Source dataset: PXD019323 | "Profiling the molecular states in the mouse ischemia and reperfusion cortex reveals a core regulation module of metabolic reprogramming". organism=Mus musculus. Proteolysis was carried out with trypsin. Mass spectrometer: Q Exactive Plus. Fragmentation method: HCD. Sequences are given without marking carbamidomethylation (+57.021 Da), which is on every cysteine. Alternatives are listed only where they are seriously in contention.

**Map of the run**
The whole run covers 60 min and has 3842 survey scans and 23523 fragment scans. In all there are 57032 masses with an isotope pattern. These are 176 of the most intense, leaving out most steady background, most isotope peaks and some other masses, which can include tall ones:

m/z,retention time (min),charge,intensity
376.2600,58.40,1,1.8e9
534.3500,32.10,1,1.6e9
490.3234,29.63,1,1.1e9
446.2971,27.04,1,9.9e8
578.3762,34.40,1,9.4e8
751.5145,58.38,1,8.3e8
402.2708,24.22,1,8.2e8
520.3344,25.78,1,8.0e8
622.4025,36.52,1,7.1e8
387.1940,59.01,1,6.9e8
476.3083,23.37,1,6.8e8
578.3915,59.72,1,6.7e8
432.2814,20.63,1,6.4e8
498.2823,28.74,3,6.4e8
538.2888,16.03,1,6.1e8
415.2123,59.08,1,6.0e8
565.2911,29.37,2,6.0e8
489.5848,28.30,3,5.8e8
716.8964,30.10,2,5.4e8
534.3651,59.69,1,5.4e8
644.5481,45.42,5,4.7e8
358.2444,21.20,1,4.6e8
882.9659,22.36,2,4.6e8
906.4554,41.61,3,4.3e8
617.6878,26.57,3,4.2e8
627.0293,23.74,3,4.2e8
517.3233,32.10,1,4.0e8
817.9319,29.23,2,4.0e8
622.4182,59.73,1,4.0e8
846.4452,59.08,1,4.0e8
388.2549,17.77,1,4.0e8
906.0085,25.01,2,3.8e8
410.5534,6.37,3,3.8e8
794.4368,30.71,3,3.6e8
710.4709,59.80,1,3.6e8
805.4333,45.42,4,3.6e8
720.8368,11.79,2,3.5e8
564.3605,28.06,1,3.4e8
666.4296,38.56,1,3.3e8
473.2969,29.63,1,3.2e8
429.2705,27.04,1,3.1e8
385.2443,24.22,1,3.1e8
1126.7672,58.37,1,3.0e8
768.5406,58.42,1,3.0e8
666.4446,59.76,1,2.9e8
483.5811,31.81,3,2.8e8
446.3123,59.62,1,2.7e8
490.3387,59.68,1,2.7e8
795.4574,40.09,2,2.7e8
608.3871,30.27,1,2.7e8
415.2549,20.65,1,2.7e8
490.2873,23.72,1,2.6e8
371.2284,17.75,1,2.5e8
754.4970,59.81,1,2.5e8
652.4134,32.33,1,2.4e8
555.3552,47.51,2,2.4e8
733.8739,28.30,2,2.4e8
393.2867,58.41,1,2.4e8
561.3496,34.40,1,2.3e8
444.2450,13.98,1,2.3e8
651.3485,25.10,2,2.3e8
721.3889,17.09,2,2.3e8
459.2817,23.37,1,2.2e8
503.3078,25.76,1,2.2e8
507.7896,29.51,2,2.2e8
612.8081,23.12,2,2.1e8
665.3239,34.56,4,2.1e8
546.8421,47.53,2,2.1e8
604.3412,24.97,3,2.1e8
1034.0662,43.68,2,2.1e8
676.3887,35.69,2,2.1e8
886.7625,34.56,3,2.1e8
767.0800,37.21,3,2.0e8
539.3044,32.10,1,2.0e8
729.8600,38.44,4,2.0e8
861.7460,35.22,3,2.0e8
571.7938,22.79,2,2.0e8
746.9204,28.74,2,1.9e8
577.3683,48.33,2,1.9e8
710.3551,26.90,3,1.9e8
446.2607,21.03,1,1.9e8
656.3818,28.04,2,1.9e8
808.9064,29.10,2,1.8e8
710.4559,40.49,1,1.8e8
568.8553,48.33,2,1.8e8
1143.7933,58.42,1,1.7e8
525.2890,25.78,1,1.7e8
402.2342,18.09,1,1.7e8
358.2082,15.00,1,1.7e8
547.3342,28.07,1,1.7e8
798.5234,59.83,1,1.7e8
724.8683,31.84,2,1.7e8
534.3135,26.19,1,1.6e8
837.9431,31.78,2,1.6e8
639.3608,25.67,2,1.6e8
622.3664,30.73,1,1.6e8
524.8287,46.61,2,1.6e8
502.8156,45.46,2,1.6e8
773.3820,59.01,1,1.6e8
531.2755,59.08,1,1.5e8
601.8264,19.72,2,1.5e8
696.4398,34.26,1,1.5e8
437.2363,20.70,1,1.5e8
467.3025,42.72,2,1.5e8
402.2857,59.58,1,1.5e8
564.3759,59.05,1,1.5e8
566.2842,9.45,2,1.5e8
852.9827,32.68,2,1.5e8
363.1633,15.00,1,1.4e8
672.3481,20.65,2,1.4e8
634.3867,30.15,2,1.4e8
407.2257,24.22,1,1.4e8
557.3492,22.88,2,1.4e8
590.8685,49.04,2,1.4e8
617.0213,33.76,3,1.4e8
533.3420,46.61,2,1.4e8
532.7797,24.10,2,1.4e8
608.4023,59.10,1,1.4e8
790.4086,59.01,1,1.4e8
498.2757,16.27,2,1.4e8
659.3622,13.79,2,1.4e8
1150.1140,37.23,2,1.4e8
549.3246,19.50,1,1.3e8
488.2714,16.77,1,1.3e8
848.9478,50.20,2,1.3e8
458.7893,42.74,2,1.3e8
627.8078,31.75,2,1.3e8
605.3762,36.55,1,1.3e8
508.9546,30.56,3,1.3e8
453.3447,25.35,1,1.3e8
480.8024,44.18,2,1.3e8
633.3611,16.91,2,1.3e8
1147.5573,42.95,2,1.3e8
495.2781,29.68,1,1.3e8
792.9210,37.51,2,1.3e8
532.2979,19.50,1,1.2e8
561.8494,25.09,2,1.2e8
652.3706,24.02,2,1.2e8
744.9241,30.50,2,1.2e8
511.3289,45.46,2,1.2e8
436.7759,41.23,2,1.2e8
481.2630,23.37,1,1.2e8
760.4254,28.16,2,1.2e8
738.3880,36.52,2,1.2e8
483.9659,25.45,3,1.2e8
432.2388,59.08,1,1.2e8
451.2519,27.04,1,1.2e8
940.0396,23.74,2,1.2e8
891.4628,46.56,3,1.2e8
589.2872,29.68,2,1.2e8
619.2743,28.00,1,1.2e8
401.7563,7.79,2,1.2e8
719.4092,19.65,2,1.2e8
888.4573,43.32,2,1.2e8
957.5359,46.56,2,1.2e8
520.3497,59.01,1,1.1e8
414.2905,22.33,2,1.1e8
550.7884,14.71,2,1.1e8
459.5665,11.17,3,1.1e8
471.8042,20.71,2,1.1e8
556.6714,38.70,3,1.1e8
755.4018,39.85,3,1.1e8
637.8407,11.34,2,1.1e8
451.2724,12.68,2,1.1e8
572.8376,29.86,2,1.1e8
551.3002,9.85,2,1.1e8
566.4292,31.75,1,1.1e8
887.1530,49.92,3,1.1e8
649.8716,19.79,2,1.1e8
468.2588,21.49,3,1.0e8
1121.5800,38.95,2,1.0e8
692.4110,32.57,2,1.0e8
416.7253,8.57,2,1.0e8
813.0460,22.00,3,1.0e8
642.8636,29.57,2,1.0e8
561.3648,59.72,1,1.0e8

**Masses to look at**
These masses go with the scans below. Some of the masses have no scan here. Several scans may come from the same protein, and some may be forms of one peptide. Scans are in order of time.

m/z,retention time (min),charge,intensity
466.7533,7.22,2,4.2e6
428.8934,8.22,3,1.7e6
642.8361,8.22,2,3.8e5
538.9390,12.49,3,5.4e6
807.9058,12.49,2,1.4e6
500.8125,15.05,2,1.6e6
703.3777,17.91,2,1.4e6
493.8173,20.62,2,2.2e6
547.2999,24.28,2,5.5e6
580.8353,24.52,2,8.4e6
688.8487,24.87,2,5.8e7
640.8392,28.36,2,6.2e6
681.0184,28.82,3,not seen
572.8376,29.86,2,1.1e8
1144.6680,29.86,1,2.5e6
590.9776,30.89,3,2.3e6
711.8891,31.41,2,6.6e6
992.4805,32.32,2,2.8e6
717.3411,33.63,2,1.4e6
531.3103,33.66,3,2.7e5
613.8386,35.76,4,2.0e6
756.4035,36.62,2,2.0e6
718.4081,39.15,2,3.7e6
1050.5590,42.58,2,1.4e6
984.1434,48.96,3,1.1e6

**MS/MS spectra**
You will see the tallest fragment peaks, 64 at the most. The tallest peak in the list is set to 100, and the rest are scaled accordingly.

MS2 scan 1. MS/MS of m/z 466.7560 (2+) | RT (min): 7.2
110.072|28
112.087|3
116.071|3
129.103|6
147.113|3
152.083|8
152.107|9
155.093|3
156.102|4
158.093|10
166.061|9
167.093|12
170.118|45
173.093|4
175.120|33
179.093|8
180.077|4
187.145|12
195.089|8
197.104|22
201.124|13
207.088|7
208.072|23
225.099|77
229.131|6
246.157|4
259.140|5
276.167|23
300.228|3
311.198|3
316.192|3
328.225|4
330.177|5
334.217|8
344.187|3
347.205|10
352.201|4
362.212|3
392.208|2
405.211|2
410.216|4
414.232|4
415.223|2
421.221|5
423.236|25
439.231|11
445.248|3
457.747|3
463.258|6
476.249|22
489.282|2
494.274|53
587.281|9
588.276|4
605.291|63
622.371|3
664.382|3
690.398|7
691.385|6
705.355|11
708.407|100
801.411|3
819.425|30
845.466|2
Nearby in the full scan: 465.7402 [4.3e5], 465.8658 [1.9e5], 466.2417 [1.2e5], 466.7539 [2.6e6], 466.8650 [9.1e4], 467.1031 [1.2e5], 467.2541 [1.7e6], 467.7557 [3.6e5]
Top candidate: SHK[hydroxyisobutyryl]FTAR (90%)
From: Protein kinase C gamma type (Prkcg, P63318)
Ion assignments: 110.07 immonium H | 112.09 immonium R-NH3 | 158.09 y1-NH3 | 173.09 int. TA | 175.12 y1 | 197.10 a2 | 207.09 b2-H2O | 225.10 b2 | 229.13 y2-NH3 | 246.16 y2 | 330.18 y3-NH3 | 347.21 y3 | 352.20 int. HK[hydroxyisobutyryl] | 414.23 y6-H2O++ | 421.22 b3-H2O | 423.24 y6++ | 439.23 b3 | 445.25 int. K[hydroxyisobutyryl]FT-H2O | 457.75 parent-H2O++ | 463.26 int. K[hydroxyisobutyryl]FT | 494.27 y4 | 690.40 y5-H2O | 691.39 y5-NH3 | 708.41 y5 | 845.47 y6

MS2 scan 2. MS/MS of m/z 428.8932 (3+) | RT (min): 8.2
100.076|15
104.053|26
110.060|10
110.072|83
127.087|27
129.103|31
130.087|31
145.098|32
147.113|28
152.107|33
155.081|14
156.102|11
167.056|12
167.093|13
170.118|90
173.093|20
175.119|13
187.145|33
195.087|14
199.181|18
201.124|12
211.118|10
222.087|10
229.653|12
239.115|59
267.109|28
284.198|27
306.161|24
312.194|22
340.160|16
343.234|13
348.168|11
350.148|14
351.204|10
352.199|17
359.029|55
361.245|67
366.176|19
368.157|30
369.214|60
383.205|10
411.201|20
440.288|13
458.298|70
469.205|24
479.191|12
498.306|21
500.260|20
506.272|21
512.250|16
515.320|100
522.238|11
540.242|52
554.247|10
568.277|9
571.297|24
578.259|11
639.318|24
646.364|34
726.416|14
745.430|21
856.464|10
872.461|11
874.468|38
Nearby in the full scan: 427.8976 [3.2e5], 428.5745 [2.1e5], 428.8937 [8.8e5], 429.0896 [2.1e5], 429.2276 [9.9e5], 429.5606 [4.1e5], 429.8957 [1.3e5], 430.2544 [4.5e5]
Top candidate: ATTHEVMGPK[hydroxyisobutyryl]K (90%)
From: Clathrin coat assembly protein AP180 (Snap91, Q61548)
Ion assignments: 104.05 immonium M | 110.07 immonium H | 129.10 y1-H2O | 130.09 y1-NH3 | 145.10 a2 | 147.11 y1 | 155.08 b2-H2O | 173.09 b2 | 211.12 int. TH-CO | 229.65 y3++ | 239.12 int. TH | 267.11 int. HE | 284.20 int. PK[hydroxyisobutyryl]-CO | 312.19 int. PK[hydroxyisobutyryl] | 340.16 int. TTH | 343.23 y2-H2O | 348.17 int. HEV-H2O | 350.15 int. THE-H2O | 361.25 y2 | 366.18 int. HEV | 368.16 int. THE | 369.21 int. GPK[hydroxyisobutyryl] | 383.21 a4 | 411.20 b4 | 440.29 y3-H2O | 458.30 y3 | 469.21 int. TTHE | 506.27 y8++ | 512.25 a5 | 515.32 y4 | 522.24 b5-H2O | 540.24 b5 | 639.32 b6 | 646.36 y5 | 745.43 y6 | 856.46 y7-H2O | 874.47 y7

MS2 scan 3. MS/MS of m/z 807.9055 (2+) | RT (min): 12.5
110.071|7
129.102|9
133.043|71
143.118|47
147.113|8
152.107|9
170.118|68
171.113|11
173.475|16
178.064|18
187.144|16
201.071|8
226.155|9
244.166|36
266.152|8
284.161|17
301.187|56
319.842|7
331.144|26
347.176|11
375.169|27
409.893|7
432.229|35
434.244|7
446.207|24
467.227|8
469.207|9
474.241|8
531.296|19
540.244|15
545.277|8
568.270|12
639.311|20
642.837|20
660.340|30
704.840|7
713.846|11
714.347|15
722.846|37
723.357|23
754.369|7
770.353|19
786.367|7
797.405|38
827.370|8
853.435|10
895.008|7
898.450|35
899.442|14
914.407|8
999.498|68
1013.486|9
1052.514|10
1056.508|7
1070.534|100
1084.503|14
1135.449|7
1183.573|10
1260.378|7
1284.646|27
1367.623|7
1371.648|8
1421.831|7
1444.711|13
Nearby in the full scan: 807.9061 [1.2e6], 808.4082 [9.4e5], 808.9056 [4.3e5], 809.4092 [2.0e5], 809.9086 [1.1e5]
Top candidate: AVCK[hydroxyisobutyryl]ATTHEVMGPK (90%)
From: Clathrin coat assembly protein AP180 (Snap91, Q61548)
Ion assignments: 110.07 immonium H | 129.10 y1-H2O | 133.04 immonium C(cam) | 143.12 a2 | 147.11 y1 | 171.11 b2 | 226.16 y2-H2O | 244.17 y2 | 284.16 y3-NH3 | 301.19 y3 | 331.14 b3 | 347.18 int. CK[hydroxyisobutyryl]-CO | 375.17 int. CK[hydroxyisobutyryl] | 432.23 y4 | 446.21 int. CK[hydroxyisobutyryl]A | 467.23 int. THEV | 469.21 int. TTHE | 474.24 int. VCK[hydroxyisobutyryl] | 531.30 y5 | 545.28 b4 | 642.84 y11++ | 660.34 y6 | 713.85 y12-H2O++ | 714.35 y12-NH3++ | 722.85 y12++ | 797.41 y7 | 898.45 y8 | 999.50 y9 | 1052.51 y10-H2O | 1070.53 y10 | 1084.50 b9 | 1183.57 b10 | 1284.65 y11 | 1371.65 b12 | 1444.71 y12

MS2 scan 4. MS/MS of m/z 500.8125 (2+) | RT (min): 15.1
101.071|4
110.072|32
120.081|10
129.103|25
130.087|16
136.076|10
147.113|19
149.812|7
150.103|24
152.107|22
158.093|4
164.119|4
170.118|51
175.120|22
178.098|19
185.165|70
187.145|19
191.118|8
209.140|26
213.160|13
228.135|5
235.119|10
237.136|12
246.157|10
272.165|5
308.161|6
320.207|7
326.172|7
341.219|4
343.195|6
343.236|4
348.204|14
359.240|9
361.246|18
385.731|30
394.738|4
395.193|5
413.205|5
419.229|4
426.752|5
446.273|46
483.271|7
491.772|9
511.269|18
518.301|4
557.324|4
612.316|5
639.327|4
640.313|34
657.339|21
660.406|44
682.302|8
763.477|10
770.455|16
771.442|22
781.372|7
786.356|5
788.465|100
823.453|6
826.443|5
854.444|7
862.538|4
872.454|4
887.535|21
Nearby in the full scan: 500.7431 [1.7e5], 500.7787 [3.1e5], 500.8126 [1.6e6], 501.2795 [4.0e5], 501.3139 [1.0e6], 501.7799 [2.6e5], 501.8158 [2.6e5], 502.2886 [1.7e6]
Top candidate: LVQK[hydroxyisobutyryl]SLAR (90%)
From: Hydroxymethylglutaryl-CoA synthase, cytoplasmic (Hmgcs1, Q8JZK9)
Ion assignments: 101.07 immonium Q | 158.09 y1-NH3 | 175.12 y1 | 185.17 a2 | 213.16 b2 | 228.14 int. VQ | 246.16 y2 | 341.22 b3 | 359.24 y3 | 385.73 y6-H2O++ | 394.74 y6++ | 446.27 y4 | 660.41 y5 | 770.46 y6-H2O | 771.44 y6-NH3 | 788.47 y6 | 887.54 y7

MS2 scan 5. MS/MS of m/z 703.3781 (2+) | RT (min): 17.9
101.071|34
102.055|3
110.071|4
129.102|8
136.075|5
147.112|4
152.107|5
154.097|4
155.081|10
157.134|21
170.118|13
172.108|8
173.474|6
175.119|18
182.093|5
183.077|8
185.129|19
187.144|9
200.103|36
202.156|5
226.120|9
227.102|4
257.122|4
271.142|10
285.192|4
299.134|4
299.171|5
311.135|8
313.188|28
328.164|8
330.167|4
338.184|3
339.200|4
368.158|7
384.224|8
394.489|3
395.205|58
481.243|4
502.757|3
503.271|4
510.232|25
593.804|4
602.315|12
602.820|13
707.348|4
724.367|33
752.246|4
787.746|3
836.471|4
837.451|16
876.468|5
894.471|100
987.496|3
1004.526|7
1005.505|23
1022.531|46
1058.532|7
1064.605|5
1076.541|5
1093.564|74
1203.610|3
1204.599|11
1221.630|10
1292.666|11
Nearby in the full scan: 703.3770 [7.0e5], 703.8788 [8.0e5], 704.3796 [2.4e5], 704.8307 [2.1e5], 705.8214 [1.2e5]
Top candidate: IAQAQGLK[hydroxyisobutyryl]DGYR (90%)
From: Adenosine 5'-monophosphoramidase HINT2 (Hint2, Q9D0S9)
Ion assignments: 101.07 immonium Q | 136.08 immonium Y | 157.13 a2 | 172.11 int. AQ-CO | 175.12 y1 | 185.13 b2 | 200.10 int. AQ | 271.14 int. AQA | 285.19 a3 | 299.17 int. QGL | 313.19 b3 | 328.16 int. QAQ | 330.17 int. K[hydroxyisobutyryl]D | 338.18 y2 | 384.22 b4 | 395.21 y3 | 510.23 y4 | 602.32 y10-H2O++ | 602.82 y10-H2O++ iso1 | 724.37 y5 | 837.45 y6 | 876.47 y7-H2O | 894.47 y7 | 1004.53 y8-H2O | 1005.51 y8-NH3 | 1022.53 y8 | 1076.54 y9-NH3 | 1093.56 y9 | 1203.61 y10-H2O | 1204.60 y10-NH3 | 1221.63 y10 | 1292.67 y11

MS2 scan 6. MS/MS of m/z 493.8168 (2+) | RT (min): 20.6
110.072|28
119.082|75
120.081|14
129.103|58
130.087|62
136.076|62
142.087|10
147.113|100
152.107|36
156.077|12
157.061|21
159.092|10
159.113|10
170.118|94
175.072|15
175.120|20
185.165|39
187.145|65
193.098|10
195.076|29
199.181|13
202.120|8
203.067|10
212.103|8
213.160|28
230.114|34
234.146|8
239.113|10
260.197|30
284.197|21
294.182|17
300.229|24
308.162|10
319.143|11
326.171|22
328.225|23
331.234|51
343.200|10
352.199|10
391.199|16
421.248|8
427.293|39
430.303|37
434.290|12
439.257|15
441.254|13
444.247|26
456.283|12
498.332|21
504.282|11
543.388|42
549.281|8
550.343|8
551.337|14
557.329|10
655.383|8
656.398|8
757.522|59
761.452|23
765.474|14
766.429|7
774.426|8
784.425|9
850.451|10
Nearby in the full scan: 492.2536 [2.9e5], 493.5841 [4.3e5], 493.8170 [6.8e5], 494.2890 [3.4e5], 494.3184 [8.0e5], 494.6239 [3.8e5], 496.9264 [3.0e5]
Top candidate: TQK[hydroxyisobutyryl]LVAIK (90%)
From: Calcium/calmodulin-dependent protein kinase type 1 (Camk1, Q91YS8)
Ion assignments: 129.10 y1-H2O | 130.09 y1-NH3 | 147.11 y1 | 202.12 a2 | 212.10 b2-H2O | 230.11 b2 | 260.20 y2 | 284.20 int. LVA | 331.23 y3 | 427.29 int. K[hydroxyisobutyryl]LV | 430.30 y4 | 444.25 b3 | 456.28 int. QK[hydroxyisobutyryl]L | 498.33 int. K[hydroxyisobutyryl]LVA | 543.39 y5 | 557.33 b4 | 656.40 b5 | 757.52 y6

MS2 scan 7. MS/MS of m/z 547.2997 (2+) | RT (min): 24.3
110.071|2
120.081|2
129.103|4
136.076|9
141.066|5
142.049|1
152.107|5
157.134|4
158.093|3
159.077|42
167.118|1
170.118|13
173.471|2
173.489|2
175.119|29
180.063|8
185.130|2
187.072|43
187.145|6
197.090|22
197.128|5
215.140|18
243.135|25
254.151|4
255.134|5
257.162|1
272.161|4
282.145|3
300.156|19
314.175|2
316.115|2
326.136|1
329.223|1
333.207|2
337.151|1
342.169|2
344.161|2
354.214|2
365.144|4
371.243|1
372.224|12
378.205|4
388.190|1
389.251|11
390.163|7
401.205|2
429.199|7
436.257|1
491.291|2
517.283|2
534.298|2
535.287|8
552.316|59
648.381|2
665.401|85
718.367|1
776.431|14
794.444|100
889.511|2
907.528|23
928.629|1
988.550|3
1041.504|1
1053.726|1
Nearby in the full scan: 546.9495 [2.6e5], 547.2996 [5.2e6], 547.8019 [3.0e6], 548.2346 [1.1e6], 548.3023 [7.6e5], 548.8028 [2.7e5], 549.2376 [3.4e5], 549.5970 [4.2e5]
Top candidate: DALEIYK[hydroxyisobutyryl]R (90%)
From: Clathrin coat assembly protein AP180 (Snap91, Q61548)
Ion assignments: 136.08 immonium Y | 157.13 int. AL-CO | 158.09 y1-NH3 | 159.08 a2 | 175.12 y1 | 185.13 int. AL | 187.07 b2 | 215.14 int. LE-CO | 243.14 int. LE | 272.16 a3 | 282.15 b3-H2O | 300.16 b3 | 314.18 int. ALE | 333.21 y4++ | 371.24 y2-H2O | 372.22 y2-NH3 | 378.21 int. YK[hydroxyisobutyryl] | 389.25 y2 | 401.21 a4 | 429.20 b4 | 491.29 int. IYK[hydroxyisobutyryl] | 535.29 y3-NH3 | 552.32 y3 | 665.40 y4 | 776.43 y5-H2O | 794.44 y5 | 889.51 y6-H2O | 907.53 y6

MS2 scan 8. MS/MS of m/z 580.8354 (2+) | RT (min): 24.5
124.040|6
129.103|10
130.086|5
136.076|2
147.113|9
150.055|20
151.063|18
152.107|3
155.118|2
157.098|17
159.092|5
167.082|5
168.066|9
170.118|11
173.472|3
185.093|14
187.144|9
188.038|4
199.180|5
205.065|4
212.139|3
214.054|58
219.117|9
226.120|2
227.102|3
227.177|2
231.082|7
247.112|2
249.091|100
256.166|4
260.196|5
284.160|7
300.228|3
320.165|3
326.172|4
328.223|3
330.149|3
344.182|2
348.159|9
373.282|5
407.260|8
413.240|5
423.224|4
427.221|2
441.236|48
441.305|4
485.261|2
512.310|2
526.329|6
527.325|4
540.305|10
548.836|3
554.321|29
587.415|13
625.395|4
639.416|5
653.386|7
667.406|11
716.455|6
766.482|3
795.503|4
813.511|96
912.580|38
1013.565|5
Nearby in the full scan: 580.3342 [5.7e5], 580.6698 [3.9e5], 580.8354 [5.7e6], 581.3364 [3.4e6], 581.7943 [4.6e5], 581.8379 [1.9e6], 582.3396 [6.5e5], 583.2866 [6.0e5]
Top candidate: TM[Oxidation]VPEK[hydroxyisobutyryl]LLK (90%)
From: Clathrin coat assembly protein AP180 (Snap91, Q61548)
Ion assignments: 129.10 y1-H2O | 130.09 y1-NH3 | 147.11 y1 | 185.09 b2-CH4SO | 199.18 int. LL-CO | 219.12 int. M[Oxidation]V-CO | 227.10 int. PE | 227.18 int. LL | 231.08 b2-H2O | 247.11 int. M[Oxidation]V | 249.09 b2 | 260.20 y2 | 284.16 b3-CH4SO | 300.23 int. K[hydroxyisobutyryl]L-CO | 320.17 a3 | 326.17 int. VPE | 328.22 int. K[hydroxyisobutyryl]L | 330.15 b3-H2O | 344.18 int. EK[hydroxyisobutyryl] | 348.16 b3 | 373.28 y3 | 407.26 y6++ | 423.22 int. PEK[hydroxyisobutyryl]-H2O | 441.24 int. PEK[hydroxyisobutyryl] | 441.31 int. K[hydroxyisobutyryl]LL | 540.31 int. VPEK[hydroxyisobutyryl] | 548.84 parent-CH4SO++ | 554.32 int. PEK[hydroxyisobutyryl]L | 587.42 y4 | 667.41 int. PEK[hydroxyisobutyryl]LL | 716.46 y5 | 795.50 y6-H2O | 813.51 y6 | 912.58 y7

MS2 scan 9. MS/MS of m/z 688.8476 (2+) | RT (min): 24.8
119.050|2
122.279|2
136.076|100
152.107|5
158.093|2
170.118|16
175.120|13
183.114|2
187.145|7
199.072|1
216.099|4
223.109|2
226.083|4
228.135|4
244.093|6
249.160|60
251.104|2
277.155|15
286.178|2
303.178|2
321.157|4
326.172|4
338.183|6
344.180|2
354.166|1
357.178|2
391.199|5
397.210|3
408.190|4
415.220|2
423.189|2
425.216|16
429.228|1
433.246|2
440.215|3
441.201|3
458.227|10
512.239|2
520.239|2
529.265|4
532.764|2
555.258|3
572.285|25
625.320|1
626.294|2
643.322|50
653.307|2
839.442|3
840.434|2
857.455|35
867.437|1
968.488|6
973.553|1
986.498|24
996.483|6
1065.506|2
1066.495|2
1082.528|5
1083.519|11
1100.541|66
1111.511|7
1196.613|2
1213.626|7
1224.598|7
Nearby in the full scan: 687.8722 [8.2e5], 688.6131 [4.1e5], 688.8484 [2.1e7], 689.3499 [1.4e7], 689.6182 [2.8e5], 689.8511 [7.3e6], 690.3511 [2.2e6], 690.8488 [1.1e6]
Top candidate: YLNEK[hydroxyisobutyryl]AFSYR (90%)
From: Clathrin coat assembly protein AP180 (Snap91, Q61548)
Ion assignments: 136.08 immonium Y | 158.09 y1-NH3 | 175.12 y1 | 216.10 int. NE-CO | 223.11 int. SY-CO | 226.08 int. NE-H2O | 228.14 int. LN | 244.09 int. NE | 249.16 a2 | 251.10 int. SY | 277.16 b2 | 286.18 int. K[hydroxyisobutyryl]A | 321.16 y2-NH3 | 326.17 int. EK[hydroxyisobutyryl]-H2O | 338.18 y2 | 344.18 int. EK[hydroxyisobutyryl] | 357.18 int. LNE | 391.20 b3 | 397.21 int. EK[hydroxyisobutyryl]A-H2O | 408.19 y3-NH3 | 415.22 int. EK[hydroxyisobutyryl]A | 425.22 y3 | 429.23 y6++ | 433.25 int. K[hydroxyisobutyryl]AF | 440.22 int. NEK[hydroxyisobutyryl]-H2O | 458.23 int. NEK[hydroxyisobutyryl] | 520.24 b4 | 529.27 int. NEK[hydroxyisobutyryl]A | 555.26 y4-NH3 | 572.29 y4 | 626.29 y5-NH3 | 643.32 y5 | 839.44 y6-H2O | 840.43 y6-NH3 | 857.46 y6 | 968.49 y7-H2O | 986.50 y7 | 1082.53 y8-H2O | 1083.52 y8-NH3 | 1100.54 y8 | 1213.63 y9

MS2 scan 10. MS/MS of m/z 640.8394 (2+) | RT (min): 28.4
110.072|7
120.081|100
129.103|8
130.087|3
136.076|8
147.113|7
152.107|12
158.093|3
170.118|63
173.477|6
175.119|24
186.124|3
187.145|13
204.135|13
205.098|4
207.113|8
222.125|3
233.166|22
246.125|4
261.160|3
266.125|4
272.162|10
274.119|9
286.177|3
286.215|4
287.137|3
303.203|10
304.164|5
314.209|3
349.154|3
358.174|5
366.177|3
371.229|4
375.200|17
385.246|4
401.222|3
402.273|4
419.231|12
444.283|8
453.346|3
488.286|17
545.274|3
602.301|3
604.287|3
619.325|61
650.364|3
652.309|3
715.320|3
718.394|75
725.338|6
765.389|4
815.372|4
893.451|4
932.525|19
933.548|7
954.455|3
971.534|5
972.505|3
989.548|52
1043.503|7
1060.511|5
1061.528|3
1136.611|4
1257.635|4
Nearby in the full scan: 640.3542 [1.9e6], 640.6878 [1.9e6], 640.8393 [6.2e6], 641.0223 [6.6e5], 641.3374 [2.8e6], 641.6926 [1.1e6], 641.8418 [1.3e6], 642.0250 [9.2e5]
Top candidate: GSFGK[hydroxyisobutyryl]VMLAER (90%)
From: Protein kinase C gamma type (Prkcg, P63318)
Ion assignments: 120.08 immonium F | 158.09 y1-NH3 | 175.12 y1 | 205.10 int. FG | 272.16 int. GK[hydroxyisobutyryl] | 274.12 b3-H2O | 286.22 int. K[hydroxyisobutyryl]V-CO | 287.14 y2-NH3 | 304.16 y2 | 314.21 int. K[hydroxyisobutyryl]V | 349.15 b4 | 358.17 y3-NH3 | 371.23 int. GK[hydroxyisobutyryl]V | 375.20 y3 | 419.23 int. FGK[hydroxyisobutyryl] | 488.29 y4 | 545.27 b5-H2O | 602.30 y5-NH3 | 619.33 y5 | 718.39 y6 | 932.53 y7 | 971.53 y8-H2O | 989.55 y8 | 1136.61 y9

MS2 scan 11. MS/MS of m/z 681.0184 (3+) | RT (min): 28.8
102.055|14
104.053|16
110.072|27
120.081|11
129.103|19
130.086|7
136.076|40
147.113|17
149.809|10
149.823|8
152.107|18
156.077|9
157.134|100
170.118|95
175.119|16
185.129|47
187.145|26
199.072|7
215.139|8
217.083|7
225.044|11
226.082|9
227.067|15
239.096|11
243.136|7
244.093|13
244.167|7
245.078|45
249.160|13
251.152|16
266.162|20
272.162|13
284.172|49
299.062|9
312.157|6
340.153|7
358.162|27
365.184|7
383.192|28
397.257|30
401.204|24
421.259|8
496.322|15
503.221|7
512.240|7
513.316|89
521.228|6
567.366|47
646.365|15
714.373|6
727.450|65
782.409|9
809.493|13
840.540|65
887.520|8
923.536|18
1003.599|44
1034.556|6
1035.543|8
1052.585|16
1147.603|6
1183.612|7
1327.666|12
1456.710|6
Top candidate: ALEGK[hydroxyisobutyryl]EGSMENEIAVLHK (90%)
From: Calcium/calmodulin-dependent protein kinase type 1 (Camk1, Q91YS8)
Ion assignments: 102.06 immonium E | 104.05 immonium M | 110.07 immonium H | 129.10 y1-H2O | 130.09 y1-NH3 | 147.11 y1 | 157.13 a2 | 185.13 b2 | 266.16 y2-H2O | 284.17 y2 | 383.19 int. EGK[hydroxyisobutyryl]-H2O | 397.26 y3 | 401.20 int. EGK[hydroxyisobutyryl] | 421.26 int. AVLH | 496.32 y4 | 567.37 y5 | 714.37 b6 | 809.49 y7 | 923.54 y8 | 1034.56 y9-H2O | 1035.54 y9-NH3 | 1052.59 y9 | 1183.61 y10 | 1327.67 y12 | 1456.71 y13

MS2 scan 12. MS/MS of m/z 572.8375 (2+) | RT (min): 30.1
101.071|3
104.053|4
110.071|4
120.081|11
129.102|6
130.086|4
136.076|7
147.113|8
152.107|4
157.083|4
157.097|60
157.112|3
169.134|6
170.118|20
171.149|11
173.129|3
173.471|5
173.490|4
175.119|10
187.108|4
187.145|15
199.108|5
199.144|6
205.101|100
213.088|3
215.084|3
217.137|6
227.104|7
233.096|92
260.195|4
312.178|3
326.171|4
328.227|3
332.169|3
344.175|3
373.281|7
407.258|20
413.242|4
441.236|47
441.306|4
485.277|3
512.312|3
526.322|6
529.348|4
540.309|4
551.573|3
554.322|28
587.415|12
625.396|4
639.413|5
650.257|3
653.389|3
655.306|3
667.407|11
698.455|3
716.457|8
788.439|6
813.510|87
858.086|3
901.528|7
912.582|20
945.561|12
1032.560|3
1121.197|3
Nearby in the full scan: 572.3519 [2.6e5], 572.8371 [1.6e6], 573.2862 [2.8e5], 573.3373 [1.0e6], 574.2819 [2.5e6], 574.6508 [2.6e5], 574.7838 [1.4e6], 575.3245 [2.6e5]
Compared with scan 8, the neutral mass is about 16.00 Da lighter. The peaks in common include that scan's y1, y2, y3, y4, y5, y6, y6++ and y7. Moved by the same mass: scan 8's b2 to 233.10, b3 to 332.17.
Top candidate: TMVPEK[hydroxyisobutyryl]LLK (90%)
From: Clathrin coat assembly protein AP180 (Snap91, Q61548)
Ion assignments: 104.05 immonium M | 129.10 y1-H2O | 130.09 y1-NH3 | 147.11 y1 | 199.11 int. PE-CO | 205.10 a2 | 215.08 b2-H2O | 227.10 int. PE | 233.10 b2 | 260.20 y2 | 326.17 int. VPE | 332.17 b3 | 373.28 y3 | 407.26 y6++ | 441.24 int. PEK[hydroxyisobutyryl] | 441.31 int. K[hydroxyisobutyryl]LL | 554.32 int. PEK[hydroxyisobutyryl]L | 587.42 y4 | 667.41 int. PEK[hydroxyisobutyryl]LL | 716.46 y5 | 813.51 y6 | 912.58 y7

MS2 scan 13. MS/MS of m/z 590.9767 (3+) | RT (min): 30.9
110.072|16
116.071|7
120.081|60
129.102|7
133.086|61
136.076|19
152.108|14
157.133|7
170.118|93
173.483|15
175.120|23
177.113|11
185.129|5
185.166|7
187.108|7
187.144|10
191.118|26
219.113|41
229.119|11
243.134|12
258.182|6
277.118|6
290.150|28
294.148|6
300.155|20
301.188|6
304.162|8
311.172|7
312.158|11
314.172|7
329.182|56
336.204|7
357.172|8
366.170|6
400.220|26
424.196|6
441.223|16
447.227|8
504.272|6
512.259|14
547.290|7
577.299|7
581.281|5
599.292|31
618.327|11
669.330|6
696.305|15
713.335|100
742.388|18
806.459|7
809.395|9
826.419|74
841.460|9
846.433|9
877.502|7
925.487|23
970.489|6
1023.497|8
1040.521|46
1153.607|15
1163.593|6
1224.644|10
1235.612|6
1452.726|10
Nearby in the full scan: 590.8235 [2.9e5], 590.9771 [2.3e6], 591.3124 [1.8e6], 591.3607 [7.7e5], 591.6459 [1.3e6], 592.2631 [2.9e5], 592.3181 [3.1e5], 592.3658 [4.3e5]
Top candidate: NK[hydroxyisobutyryl]AFALDVINSAHER (90%)
From: Inorganic pyrophosphatase 2, mitochondrial (Ppa2, Q91VM9)
Ion assignments: 110.07 immonium H | 120.08 immonium F | 157.13 int. AL-CO | 175.12 y1 | 185.13 int. AL | 191.12 int. AF-CO | 219.11 int. AF | 229.12 int. LD | 290.15 int. AFA | 300.16 int. ALD | 301.19 a2 | 304.16 y2 | 311.17 b2-H2O | 312.16 b2-NH3 | 329.18 b2 | 357.17 y6++ | 400.22 b3 | 424.20 y3-NH3 | 441.22 y3 | 447.23 int. FALD | 512.26 y4 | 547.29 b4 | 577.30 y10++ | 581.28 y5-H2O | 599.29 y5 | 618.33 b5 | 696.31 y6-NH3 | 713.34 y6 | 809.40 y7-NH3 | 826.42 y7 | 846.43 b7 | 925.49 y8 | 1023.50 y9-NH3 | 1040.52 y9 | 1153.61 y10 | 1224.64 y11

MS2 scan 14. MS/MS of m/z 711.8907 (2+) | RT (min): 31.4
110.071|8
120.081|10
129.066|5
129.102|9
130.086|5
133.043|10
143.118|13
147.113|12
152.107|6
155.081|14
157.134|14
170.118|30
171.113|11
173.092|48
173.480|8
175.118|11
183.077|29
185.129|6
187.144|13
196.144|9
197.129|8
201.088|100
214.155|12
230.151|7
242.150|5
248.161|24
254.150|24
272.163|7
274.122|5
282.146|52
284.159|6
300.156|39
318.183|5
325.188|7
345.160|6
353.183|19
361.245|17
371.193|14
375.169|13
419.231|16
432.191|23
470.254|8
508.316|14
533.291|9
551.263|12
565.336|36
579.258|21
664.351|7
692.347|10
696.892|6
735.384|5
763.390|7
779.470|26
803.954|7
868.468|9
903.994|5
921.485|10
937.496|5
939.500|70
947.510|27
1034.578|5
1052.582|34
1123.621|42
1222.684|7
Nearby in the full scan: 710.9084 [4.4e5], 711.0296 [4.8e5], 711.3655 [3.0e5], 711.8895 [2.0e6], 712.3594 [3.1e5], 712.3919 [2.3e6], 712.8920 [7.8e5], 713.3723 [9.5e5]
Top candidate: EAVAICK[hydroxyisobutyryl]GFLTK (90%)
From: Protein kinase C gamma type (Prkcg, P63318)
Ion assignments: 120.08 immonium F | 129.10 y1-H2O | 130.09 y1-NH3 | 133.04 immonium C(cam) | 143.12 int. AV-CO | 147.11 y1 | 157.13 int. AI-CO | 171.11 int. AV | 173.09 a2 | 183.08 b2-H2O | 185.13 int. AI | 201.09 b2 | 230.15 y2-H2O | 242.15 int. AVA | 248.16 y2 | 272.16 a3 | 274.12 int. IC | 282.15 b3-H2O | 300.16 b3 | 318.18 int. GFL | 345.16 int. AIC | 353.18 b4-H2O | 361.25 y3 | 371.19 b4 | 375.17 int. CK[hydroxyisobutyryl] | 419.23 int. K[hydroxyisobutyryl]GF | 432.19 int. CK[hydroxyisobutyryl]G | 470.25 y7++ | 508.32 y4 | 565.34 y5 | 579.26 int. CK[hydroxyisobutyryl]GF | 779.47 y6 | 921.49 y7-H2O | 939.50 y7 | 1034.58 y8-H2O | 1052.58 y8 | 1123.62 y9 | 1222.68 y10

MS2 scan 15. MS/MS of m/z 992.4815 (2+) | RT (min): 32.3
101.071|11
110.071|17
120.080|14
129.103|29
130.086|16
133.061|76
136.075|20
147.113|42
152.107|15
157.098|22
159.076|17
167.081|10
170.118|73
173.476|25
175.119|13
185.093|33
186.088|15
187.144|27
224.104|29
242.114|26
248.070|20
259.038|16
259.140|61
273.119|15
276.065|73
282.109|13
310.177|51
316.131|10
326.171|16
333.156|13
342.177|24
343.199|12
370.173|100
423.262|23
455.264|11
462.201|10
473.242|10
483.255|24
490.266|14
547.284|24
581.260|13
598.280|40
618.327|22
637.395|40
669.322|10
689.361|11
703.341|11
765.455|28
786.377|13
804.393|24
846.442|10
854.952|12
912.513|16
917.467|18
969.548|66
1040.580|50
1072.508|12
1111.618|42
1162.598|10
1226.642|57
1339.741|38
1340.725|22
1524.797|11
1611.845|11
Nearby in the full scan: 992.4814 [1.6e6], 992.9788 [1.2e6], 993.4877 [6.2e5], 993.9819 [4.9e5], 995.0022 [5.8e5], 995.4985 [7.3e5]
Top candidate: DCPSGQLDAAGFQK[hydroxyisobutyryl]IYK (90%)
From: Neuronal calcium sensor 1 (Ncs1, Q8BNY6)
Ion assignments: 101.07 immonium Q | 120.08 immonium F | 129.10 y1-H2O | 130.09 y1-NH3 | 136.08 immonium Y | 147.11 y1 | 224.10 int. PSG-H2O | 242.11 int. PSG | 248.07 a2 | 273.12 int. SGQ | 276.07 b2 | 310.18 y2 | 333.16 int. GFQ | 370.17 int. PSGQ | 423.26 y3 | 483.26 int. PSGQL | 490.27 int. FQK[hydroxyisobutyryl] | 637.40 y4 | 765.46 y5 | 846.44 y15-NH3++ | 854.95 y15++ | 969.55 y7 | 1040.58 y8 | 1111.62 y9 | 1226.64 y10 | 1339.74 y11 | 1611.85 y14

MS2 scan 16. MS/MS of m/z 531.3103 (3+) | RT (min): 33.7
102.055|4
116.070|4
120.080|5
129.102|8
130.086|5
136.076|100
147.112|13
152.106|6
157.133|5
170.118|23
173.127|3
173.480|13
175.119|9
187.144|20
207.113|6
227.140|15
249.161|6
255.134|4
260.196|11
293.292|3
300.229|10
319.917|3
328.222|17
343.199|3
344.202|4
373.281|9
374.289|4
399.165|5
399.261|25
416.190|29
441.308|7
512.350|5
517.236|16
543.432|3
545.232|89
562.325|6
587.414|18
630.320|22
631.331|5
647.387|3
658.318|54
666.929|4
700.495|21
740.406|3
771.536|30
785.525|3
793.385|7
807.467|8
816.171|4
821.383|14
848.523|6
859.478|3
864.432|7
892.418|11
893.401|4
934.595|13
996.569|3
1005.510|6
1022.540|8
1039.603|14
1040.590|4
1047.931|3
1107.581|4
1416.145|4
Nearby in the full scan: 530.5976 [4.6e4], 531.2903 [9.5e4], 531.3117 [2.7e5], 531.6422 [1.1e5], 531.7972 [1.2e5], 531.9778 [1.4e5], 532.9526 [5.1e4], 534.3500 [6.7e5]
Top candidate: RGSDELYAIK[hydroxyisobutyryl]ILK (90%)
From: Protein kinase C gamma type (Prkcg, P63318)
Ion assignments: 102.06 immonium E | 129.10 y1-H2O | 130.09 y1-NH3 | 136.08 immonium Y | 147.11 y1 | 187.14 y3++ | 260.20 y2 | 300.23 int. IK[hydroxyisobutyryl]-CO | 328.22 int. IK[hydroxyisobutyryl] | 373.28 y3 | 399.17 b4-NH3 | 399.26 int. AIK[hydroxyisobutyryl] | 416.19 b4 | 441.31 int. IK[hydroxyisobutyryl]I | 517.24 a5 | 545.23 b5 | 562.33 int. YAIK[hydroxyisobutyryl] | 587.41 y4 | 630.32 a6 | 658.32 b6 | 700.50 y5 | 771.54 y6 | 793.39 a7 | 821.38 b7 | 892.42 b8 | 934.60 y7 | 1005.51 b9

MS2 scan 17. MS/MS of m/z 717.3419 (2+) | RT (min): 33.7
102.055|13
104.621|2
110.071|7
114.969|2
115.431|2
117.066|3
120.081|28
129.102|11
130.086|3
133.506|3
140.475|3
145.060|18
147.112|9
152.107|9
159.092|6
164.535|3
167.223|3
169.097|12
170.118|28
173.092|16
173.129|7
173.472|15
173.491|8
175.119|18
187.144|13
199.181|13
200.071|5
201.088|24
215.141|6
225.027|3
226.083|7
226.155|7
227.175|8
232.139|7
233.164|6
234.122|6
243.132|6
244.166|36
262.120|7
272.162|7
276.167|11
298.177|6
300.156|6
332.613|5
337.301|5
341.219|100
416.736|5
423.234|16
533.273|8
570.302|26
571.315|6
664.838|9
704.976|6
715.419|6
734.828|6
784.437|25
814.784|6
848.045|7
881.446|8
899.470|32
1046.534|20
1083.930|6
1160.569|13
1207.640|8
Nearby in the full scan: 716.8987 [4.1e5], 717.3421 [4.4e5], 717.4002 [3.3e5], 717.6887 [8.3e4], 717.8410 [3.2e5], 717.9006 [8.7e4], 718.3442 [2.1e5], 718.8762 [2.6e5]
Top candidate: SGENFDK[hydroxyisobutyryl]FFTR (90%)
From: Protein kinase C gamma type (Prkcg, P63318)
Ion assignments: 102.06 immonium E | 117.07 a2 | 120.08 immonium F | 145.06 b2 | 175.12 y1 | 276.17 y2 | 423.23 y3 | 570.30 y4 | 784.44 y5 | 881.45 y6-H2O | 899.47 y6 | 1046.53 y7 | 1160.57 y8

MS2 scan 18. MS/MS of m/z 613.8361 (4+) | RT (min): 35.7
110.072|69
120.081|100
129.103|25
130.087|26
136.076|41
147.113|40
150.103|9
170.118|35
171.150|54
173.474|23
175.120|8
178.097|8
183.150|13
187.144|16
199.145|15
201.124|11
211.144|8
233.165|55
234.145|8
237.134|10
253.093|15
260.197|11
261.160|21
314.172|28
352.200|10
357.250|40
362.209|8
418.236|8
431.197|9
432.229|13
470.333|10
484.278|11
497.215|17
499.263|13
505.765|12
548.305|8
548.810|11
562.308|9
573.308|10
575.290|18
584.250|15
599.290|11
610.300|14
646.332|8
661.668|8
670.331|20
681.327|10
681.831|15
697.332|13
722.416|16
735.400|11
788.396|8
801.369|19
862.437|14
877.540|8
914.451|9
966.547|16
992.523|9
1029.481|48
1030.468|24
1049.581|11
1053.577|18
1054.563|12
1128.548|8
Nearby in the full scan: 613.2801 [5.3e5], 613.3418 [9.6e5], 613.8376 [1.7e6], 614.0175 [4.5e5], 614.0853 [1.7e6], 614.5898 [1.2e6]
Top candidate: LFFK[hydroxyisobutyryl]HVAGHYISPFHDIPLK (35%); or other (65%)
From: Inorganic pyrophosphatase 2, mitochondrial (Ppa2, Q91VM9), if the peptide is right
Ion assignments: 110.07 immonium H | 120.08 immonium F | 129.10 y1-H2O | 130.09 y1-NH3 | 136.08 immonium Y | 147.11 y1 | 183.15 int. IP-CO | 201.12 int. IS | 211.14 int. IP | 233.17 a2 | 237.13 int. HV | 253.09 int. HD | 260.20 y2 | 261.16 b2 | 352.20 int. K[hydroxyisobutyryl]H | 357.25 y3 | 362.21 int. FK[hydroxyisobutyryl] | 470.33 y4 | 497.22 int. PFHD | 562.31 b9++ | 610.30 int. PFHDI | 646.33 int. FFK[hydroxyisobutyryl]H | 661.67 b16+++ | 722.42 y6 | 966.55 y8 | 1053.58 y9

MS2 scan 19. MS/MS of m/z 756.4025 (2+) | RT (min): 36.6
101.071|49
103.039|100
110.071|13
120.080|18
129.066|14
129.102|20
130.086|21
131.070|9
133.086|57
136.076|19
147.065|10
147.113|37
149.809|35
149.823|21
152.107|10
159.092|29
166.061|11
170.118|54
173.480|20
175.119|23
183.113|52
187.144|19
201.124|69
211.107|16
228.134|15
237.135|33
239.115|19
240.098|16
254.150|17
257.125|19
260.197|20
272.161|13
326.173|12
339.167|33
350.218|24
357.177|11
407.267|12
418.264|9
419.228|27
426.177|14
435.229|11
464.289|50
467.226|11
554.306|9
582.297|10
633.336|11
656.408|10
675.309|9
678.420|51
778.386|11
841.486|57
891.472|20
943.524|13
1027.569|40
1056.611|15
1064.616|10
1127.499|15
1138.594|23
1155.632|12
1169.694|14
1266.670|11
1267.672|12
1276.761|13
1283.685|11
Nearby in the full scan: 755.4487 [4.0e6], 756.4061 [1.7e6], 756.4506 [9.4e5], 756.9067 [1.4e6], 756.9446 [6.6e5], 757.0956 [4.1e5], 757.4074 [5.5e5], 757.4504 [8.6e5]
Top candidate: EVQQWYK[hydroxyisobutyryl]GFIK (90%)
From: Neuronal calcium sensor 1 (Ncs1, Q8BNY6)
Ion assignments: 101.07 immonium Q | 120.08 immonium F | 129.10 y1-H2O | 130.09 y1-NH3 | 136.08 immonium Y | 147.11 y1 | 159.09 immonium W | 201.12 a2 | 211.11 b2-H2O | 260.20 y2 | 339.17 b3-H2O | 357.18 b3 | 407.27 y3 | 419.23 int. K[hydroxyisobutyryl]GF | 435.23 int. YK[hydroxyisobutyryl]G | 464.29 y4 | 467.23 b4-H2O | 582.30 int. YK[hydroxyisobutyryl]GF | 678.42 y5 | 841.49 y6 | 1027.57 y7 | 1138.59 y8-NH3 | 1155.63 y8 | 1266.67 y9-NH3 | 1267.67 y9-NH3 iso1 | 1283.69 y9

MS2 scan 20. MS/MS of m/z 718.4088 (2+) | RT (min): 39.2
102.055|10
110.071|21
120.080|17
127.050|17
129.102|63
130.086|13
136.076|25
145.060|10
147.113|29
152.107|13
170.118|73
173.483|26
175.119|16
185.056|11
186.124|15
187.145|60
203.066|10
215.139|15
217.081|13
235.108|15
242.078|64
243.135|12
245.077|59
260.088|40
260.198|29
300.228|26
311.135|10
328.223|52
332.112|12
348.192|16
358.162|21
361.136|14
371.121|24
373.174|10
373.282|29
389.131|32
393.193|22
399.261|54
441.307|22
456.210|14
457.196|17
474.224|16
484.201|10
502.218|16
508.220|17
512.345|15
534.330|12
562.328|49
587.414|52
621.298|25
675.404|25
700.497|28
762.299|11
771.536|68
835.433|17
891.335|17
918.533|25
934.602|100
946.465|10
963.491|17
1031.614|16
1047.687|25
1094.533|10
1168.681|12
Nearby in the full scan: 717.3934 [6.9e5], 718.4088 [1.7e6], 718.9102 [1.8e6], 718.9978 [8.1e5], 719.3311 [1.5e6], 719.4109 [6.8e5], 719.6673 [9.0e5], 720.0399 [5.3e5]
Relative to scan 16, the neutral mass is about 156.11 Da lighter. Recurring here: that scan's y1, y2, y3, y4, y5, y6 and y7. Shifted by that mass: scan 16's b4 to 260.09 (b3 here), b5 to 389.13 (b4 here), b6 to 502.22 (b5 here).
Top candidate: GSDELYAIK[hydroxyisobutyryl]ILK (90%)
From: Protein kinase C gamma type (Prkcg, P63318)
Ion assignments: 102.06 immonium E | 127.05 b2-H2O | 129.10 y1-H2O | 130.09 y1-NH3 | 136.08 immonium Y | 145.06 b2 | 147.11 y1 | 242.08 b3-H2O | 260.09 b3 | 260.20 y2 | 332.11 int. SDE | 348.19 int. LYA | 358.16 int. DEL | 361.14 a4 | 371.12 b4-H2O | 373.28 y3 | 389.13 b4 | 399.26 int. AIK[hydroxyisobutyryl] | 441.31 int. IK[hydroxyisobutyryl]I | 474.22 a5 | 484.20 b5-H2O | 502.22 b5 | 512.35 int. AIK[hydroxyisobutyryl]I | 562.33 int. YAIK[hydroxyisobutyryl] | 587.41 y4 | 700.50 y5 | 771.54 y6 | 934.60 y7 | 1047.69 y8

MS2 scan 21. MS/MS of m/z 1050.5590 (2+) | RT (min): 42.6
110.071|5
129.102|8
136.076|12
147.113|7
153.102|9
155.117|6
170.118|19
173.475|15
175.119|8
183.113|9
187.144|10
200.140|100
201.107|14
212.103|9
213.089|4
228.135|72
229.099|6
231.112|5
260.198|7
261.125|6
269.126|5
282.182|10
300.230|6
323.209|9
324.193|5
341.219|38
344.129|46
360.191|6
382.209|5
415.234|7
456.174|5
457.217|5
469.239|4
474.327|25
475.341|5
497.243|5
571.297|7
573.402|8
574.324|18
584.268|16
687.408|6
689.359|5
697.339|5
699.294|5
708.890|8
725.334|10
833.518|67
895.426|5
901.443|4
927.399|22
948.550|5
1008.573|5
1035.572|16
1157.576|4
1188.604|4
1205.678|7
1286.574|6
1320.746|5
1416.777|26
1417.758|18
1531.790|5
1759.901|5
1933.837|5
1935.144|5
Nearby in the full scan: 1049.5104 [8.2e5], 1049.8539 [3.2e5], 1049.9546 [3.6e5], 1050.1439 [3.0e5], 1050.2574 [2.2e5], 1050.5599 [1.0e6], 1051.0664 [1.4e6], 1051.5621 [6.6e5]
Top candidate: NLIPMDPNGLSDPYVK[hydroxyisobutyryl]LK (90%)
From: Protein kinase C gamma type (Prkcg, P63318) (or a close relative)
Ion assignments: 129.10 y1-H2O | 136.08 immonium Y | 147.11 y1 | 200.14 a2 | 201.11 int. PM-CO | 212.10 int. PN | 213.09 int. DP | 228.14 b2 | 229.10 int. PM | 260.20 y2 | 261.13 int. PY | 269.13 int. PNG | 323.21 b3-H2O | 324.19 b3-NH3 | 341.22 b3 | 344.13 int. PMD | 360.19 int. PYV | 382.21 int. PNGL | 469.24 int. PNGLS | 474.33 y3 | 573.40 y4 | 574.32 int. PYVK[hydroxyisobutyryl] | 584.27 int. PNGLSD | 687.41 int. PYVK[hydroxyisobutyryl]L | 708.89 y12++ | 833.52 y6 | 895.43 b8 | 948.55 y7 | 1035.57 y8 | 1205.68 y10 | 1416.78 y12 | 1531.79 y13 | 1759.90 y15

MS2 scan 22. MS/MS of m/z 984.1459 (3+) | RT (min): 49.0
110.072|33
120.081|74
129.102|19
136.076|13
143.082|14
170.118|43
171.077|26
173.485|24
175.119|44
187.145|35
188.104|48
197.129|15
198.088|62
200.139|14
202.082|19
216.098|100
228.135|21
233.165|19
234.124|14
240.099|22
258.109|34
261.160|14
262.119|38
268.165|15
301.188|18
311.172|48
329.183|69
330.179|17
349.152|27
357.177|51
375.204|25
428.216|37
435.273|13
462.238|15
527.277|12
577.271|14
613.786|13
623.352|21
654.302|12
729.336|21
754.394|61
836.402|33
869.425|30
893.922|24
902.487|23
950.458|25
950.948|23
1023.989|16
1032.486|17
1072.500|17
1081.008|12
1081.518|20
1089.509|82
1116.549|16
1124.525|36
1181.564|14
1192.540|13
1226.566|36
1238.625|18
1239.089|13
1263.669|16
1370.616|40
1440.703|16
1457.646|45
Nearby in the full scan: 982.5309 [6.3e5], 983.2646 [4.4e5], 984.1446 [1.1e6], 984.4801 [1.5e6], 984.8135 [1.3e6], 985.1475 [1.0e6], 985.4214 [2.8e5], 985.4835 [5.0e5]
Top candidate: NTLFNLSNFLDK[hydroxyisobutyryl]SGSHGYDMSTFIR (90%)
From: Clathrin coat assembly protein AP180 (Snap91, Q61548)
Ion assignments: 110.07 immonium H | 120.08 immonium F | 136.08 immonium Y | 175.12 y1 | 188.10 a2 | 198.09 b2-H2O | 200.14 int. NL-CO | 202.08 int. SN | 216.10 b2 | 228.14 int. NL | 233.17 int. LF-CO | 234.12 int. FN-CO | 261.16 int. LF | 262.12 int. FN | 301.19 a3 | 311.17 b3-H2O | 329.18 b3 | 349.15 int. SNF | 375.20 int. LFN | 435.27 y3 | 462.24 int. FNLS | 613.79 y10++ | 623.35 y5 | 729.34 y13++ | 754.39 y6 | 836.40 y14++ | 869.43 y7 | 950.46 y16++ | 1023.99 y17++ | 1032.49 y8 | 1072.50 y18-NH3++ | 1081.01 y18++ | 1081.52 y18++ iso1 | 1089.51 y9 | 1124.53 y19++ | 1226.57 y10 | 1370.62 y12 | 1457.65 y13

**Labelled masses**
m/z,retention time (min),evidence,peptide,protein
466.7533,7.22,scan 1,SHK[hydroxyisobutyryl]FTAR,Prkcg
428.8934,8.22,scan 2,ATTHEVMGPK[hydroxyisobutyryl]K,Snap91
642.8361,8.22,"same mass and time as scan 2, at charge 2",ATTHEVMGPK[hydroxyisobutyryl]K,Snap91
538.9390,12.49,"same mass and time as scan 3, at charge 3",AVCK[hydroxyisobutyryl]ATTHEVMGPK,Snap91
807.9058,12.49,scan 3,AVCK[hydroxyisobutyryl]ATTHEVMGPK,Snap91
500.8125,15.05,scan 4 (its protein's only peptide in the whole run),LVQK[hydroxyisobutyryl]SLAR,Hmgcs1 (rests on one peptide)
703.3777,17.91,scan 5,IAQAQGLK[hydroxyisobutyryl]DGYR,Hint2
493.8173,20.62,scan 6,TQK[hydroxyisobutyryl]LVAIK,Camk1
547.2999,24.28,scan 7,DALEIYK[hydroxyisobutyryl]R,Snap91
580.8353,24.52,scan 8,TM[Oxidation]VPEK[hydroxyisobutyryl]LLK,Snap91
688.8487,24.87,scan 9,YLNEK[hydroxyisobutyryl]AFSYR,Snap91
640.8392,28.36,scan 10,GSFGK[hydroxyisobutyryl]VMLAER,Prkcg
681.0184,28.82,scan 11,ALEGK[hydroxyisobutyryl]EGSMENEIAVLHK,Camk1
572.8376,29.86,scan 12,TMVPEK[hydroxyisobutyryl]LLK,Snap91
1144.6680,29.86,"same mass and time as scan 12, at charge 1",TMVPEK[hydroxyisobutyryl]LLK,Snap91
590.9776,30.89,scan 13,NK[hydroxyisobutyryl]AFALDVINSAHER,Ppa2
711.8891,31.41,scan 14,EAVAICK[hydroxyisobutyryl]GFLTK,Prkcg
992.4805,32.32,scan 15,DCPSGQLDAAGFQK[hydroxyisobutyryl]IYK,Ncs1
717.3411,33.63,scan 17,SGENFDK[hydroxyisobutyryl]FFTR,Prkcg
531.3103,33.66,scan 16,RGSDELYAIK[hydroxyisobutyryl]ILK,Prkcg
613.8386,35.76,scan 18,LFFK[hydroxyisobutyryl]HVAGHYISPFHDIPLK (only a guess),"Ppa2, if the peptide is right"
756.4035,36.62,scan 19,EVQQWYK[hydroxyisobutyryl]GFIK,Ncs1
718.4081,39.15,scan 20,GSDELYAIK[hydroxyisobutyryl]ILK,Prkcg
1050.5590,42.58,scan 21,NLIPMDPNGLSDPYVK[hydroxyisobutyryl]LK,Prkcg (or a close relative)
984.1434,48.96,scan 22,NTLFNLSNFLDK[hydroxyisobutyryl]SGSHGYDMSTFIR,Snap91

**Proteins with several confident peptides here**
- Scans 1, 10, 14, 16, 17, 20 and 21: 7 peptides of Protein kinase C gamma type (Prkcg, P63318). These scans cover residues 35-41, 182-199, 360-383, 581-592 and 639-649 of its 697 residues. 1 of the peptides could also come from a close relative.
- Scans 2, 3, 7, 8, 9, 12 and 22: 6 peptides of Clathrin coat assembly protein AP180 (Snap91, Q61548). These scans cover residues 25-39, 101-125, 130-139, 158-166 and 232-239 of its 901 residues.
- Scans 6 and 11: 2 peptides of Calcium/calmodulin-dependent protein kinase type 1 (Camk1, Q91YS8). These scans cover residues 42-49 and 55-72 of its 374 residues.
- Scans 15 and 19: 2 peptides of Neuronal calcium sensor 1 (Ncs1, Q8BNY6). These scans cover residues 26-53 of its 190 residues.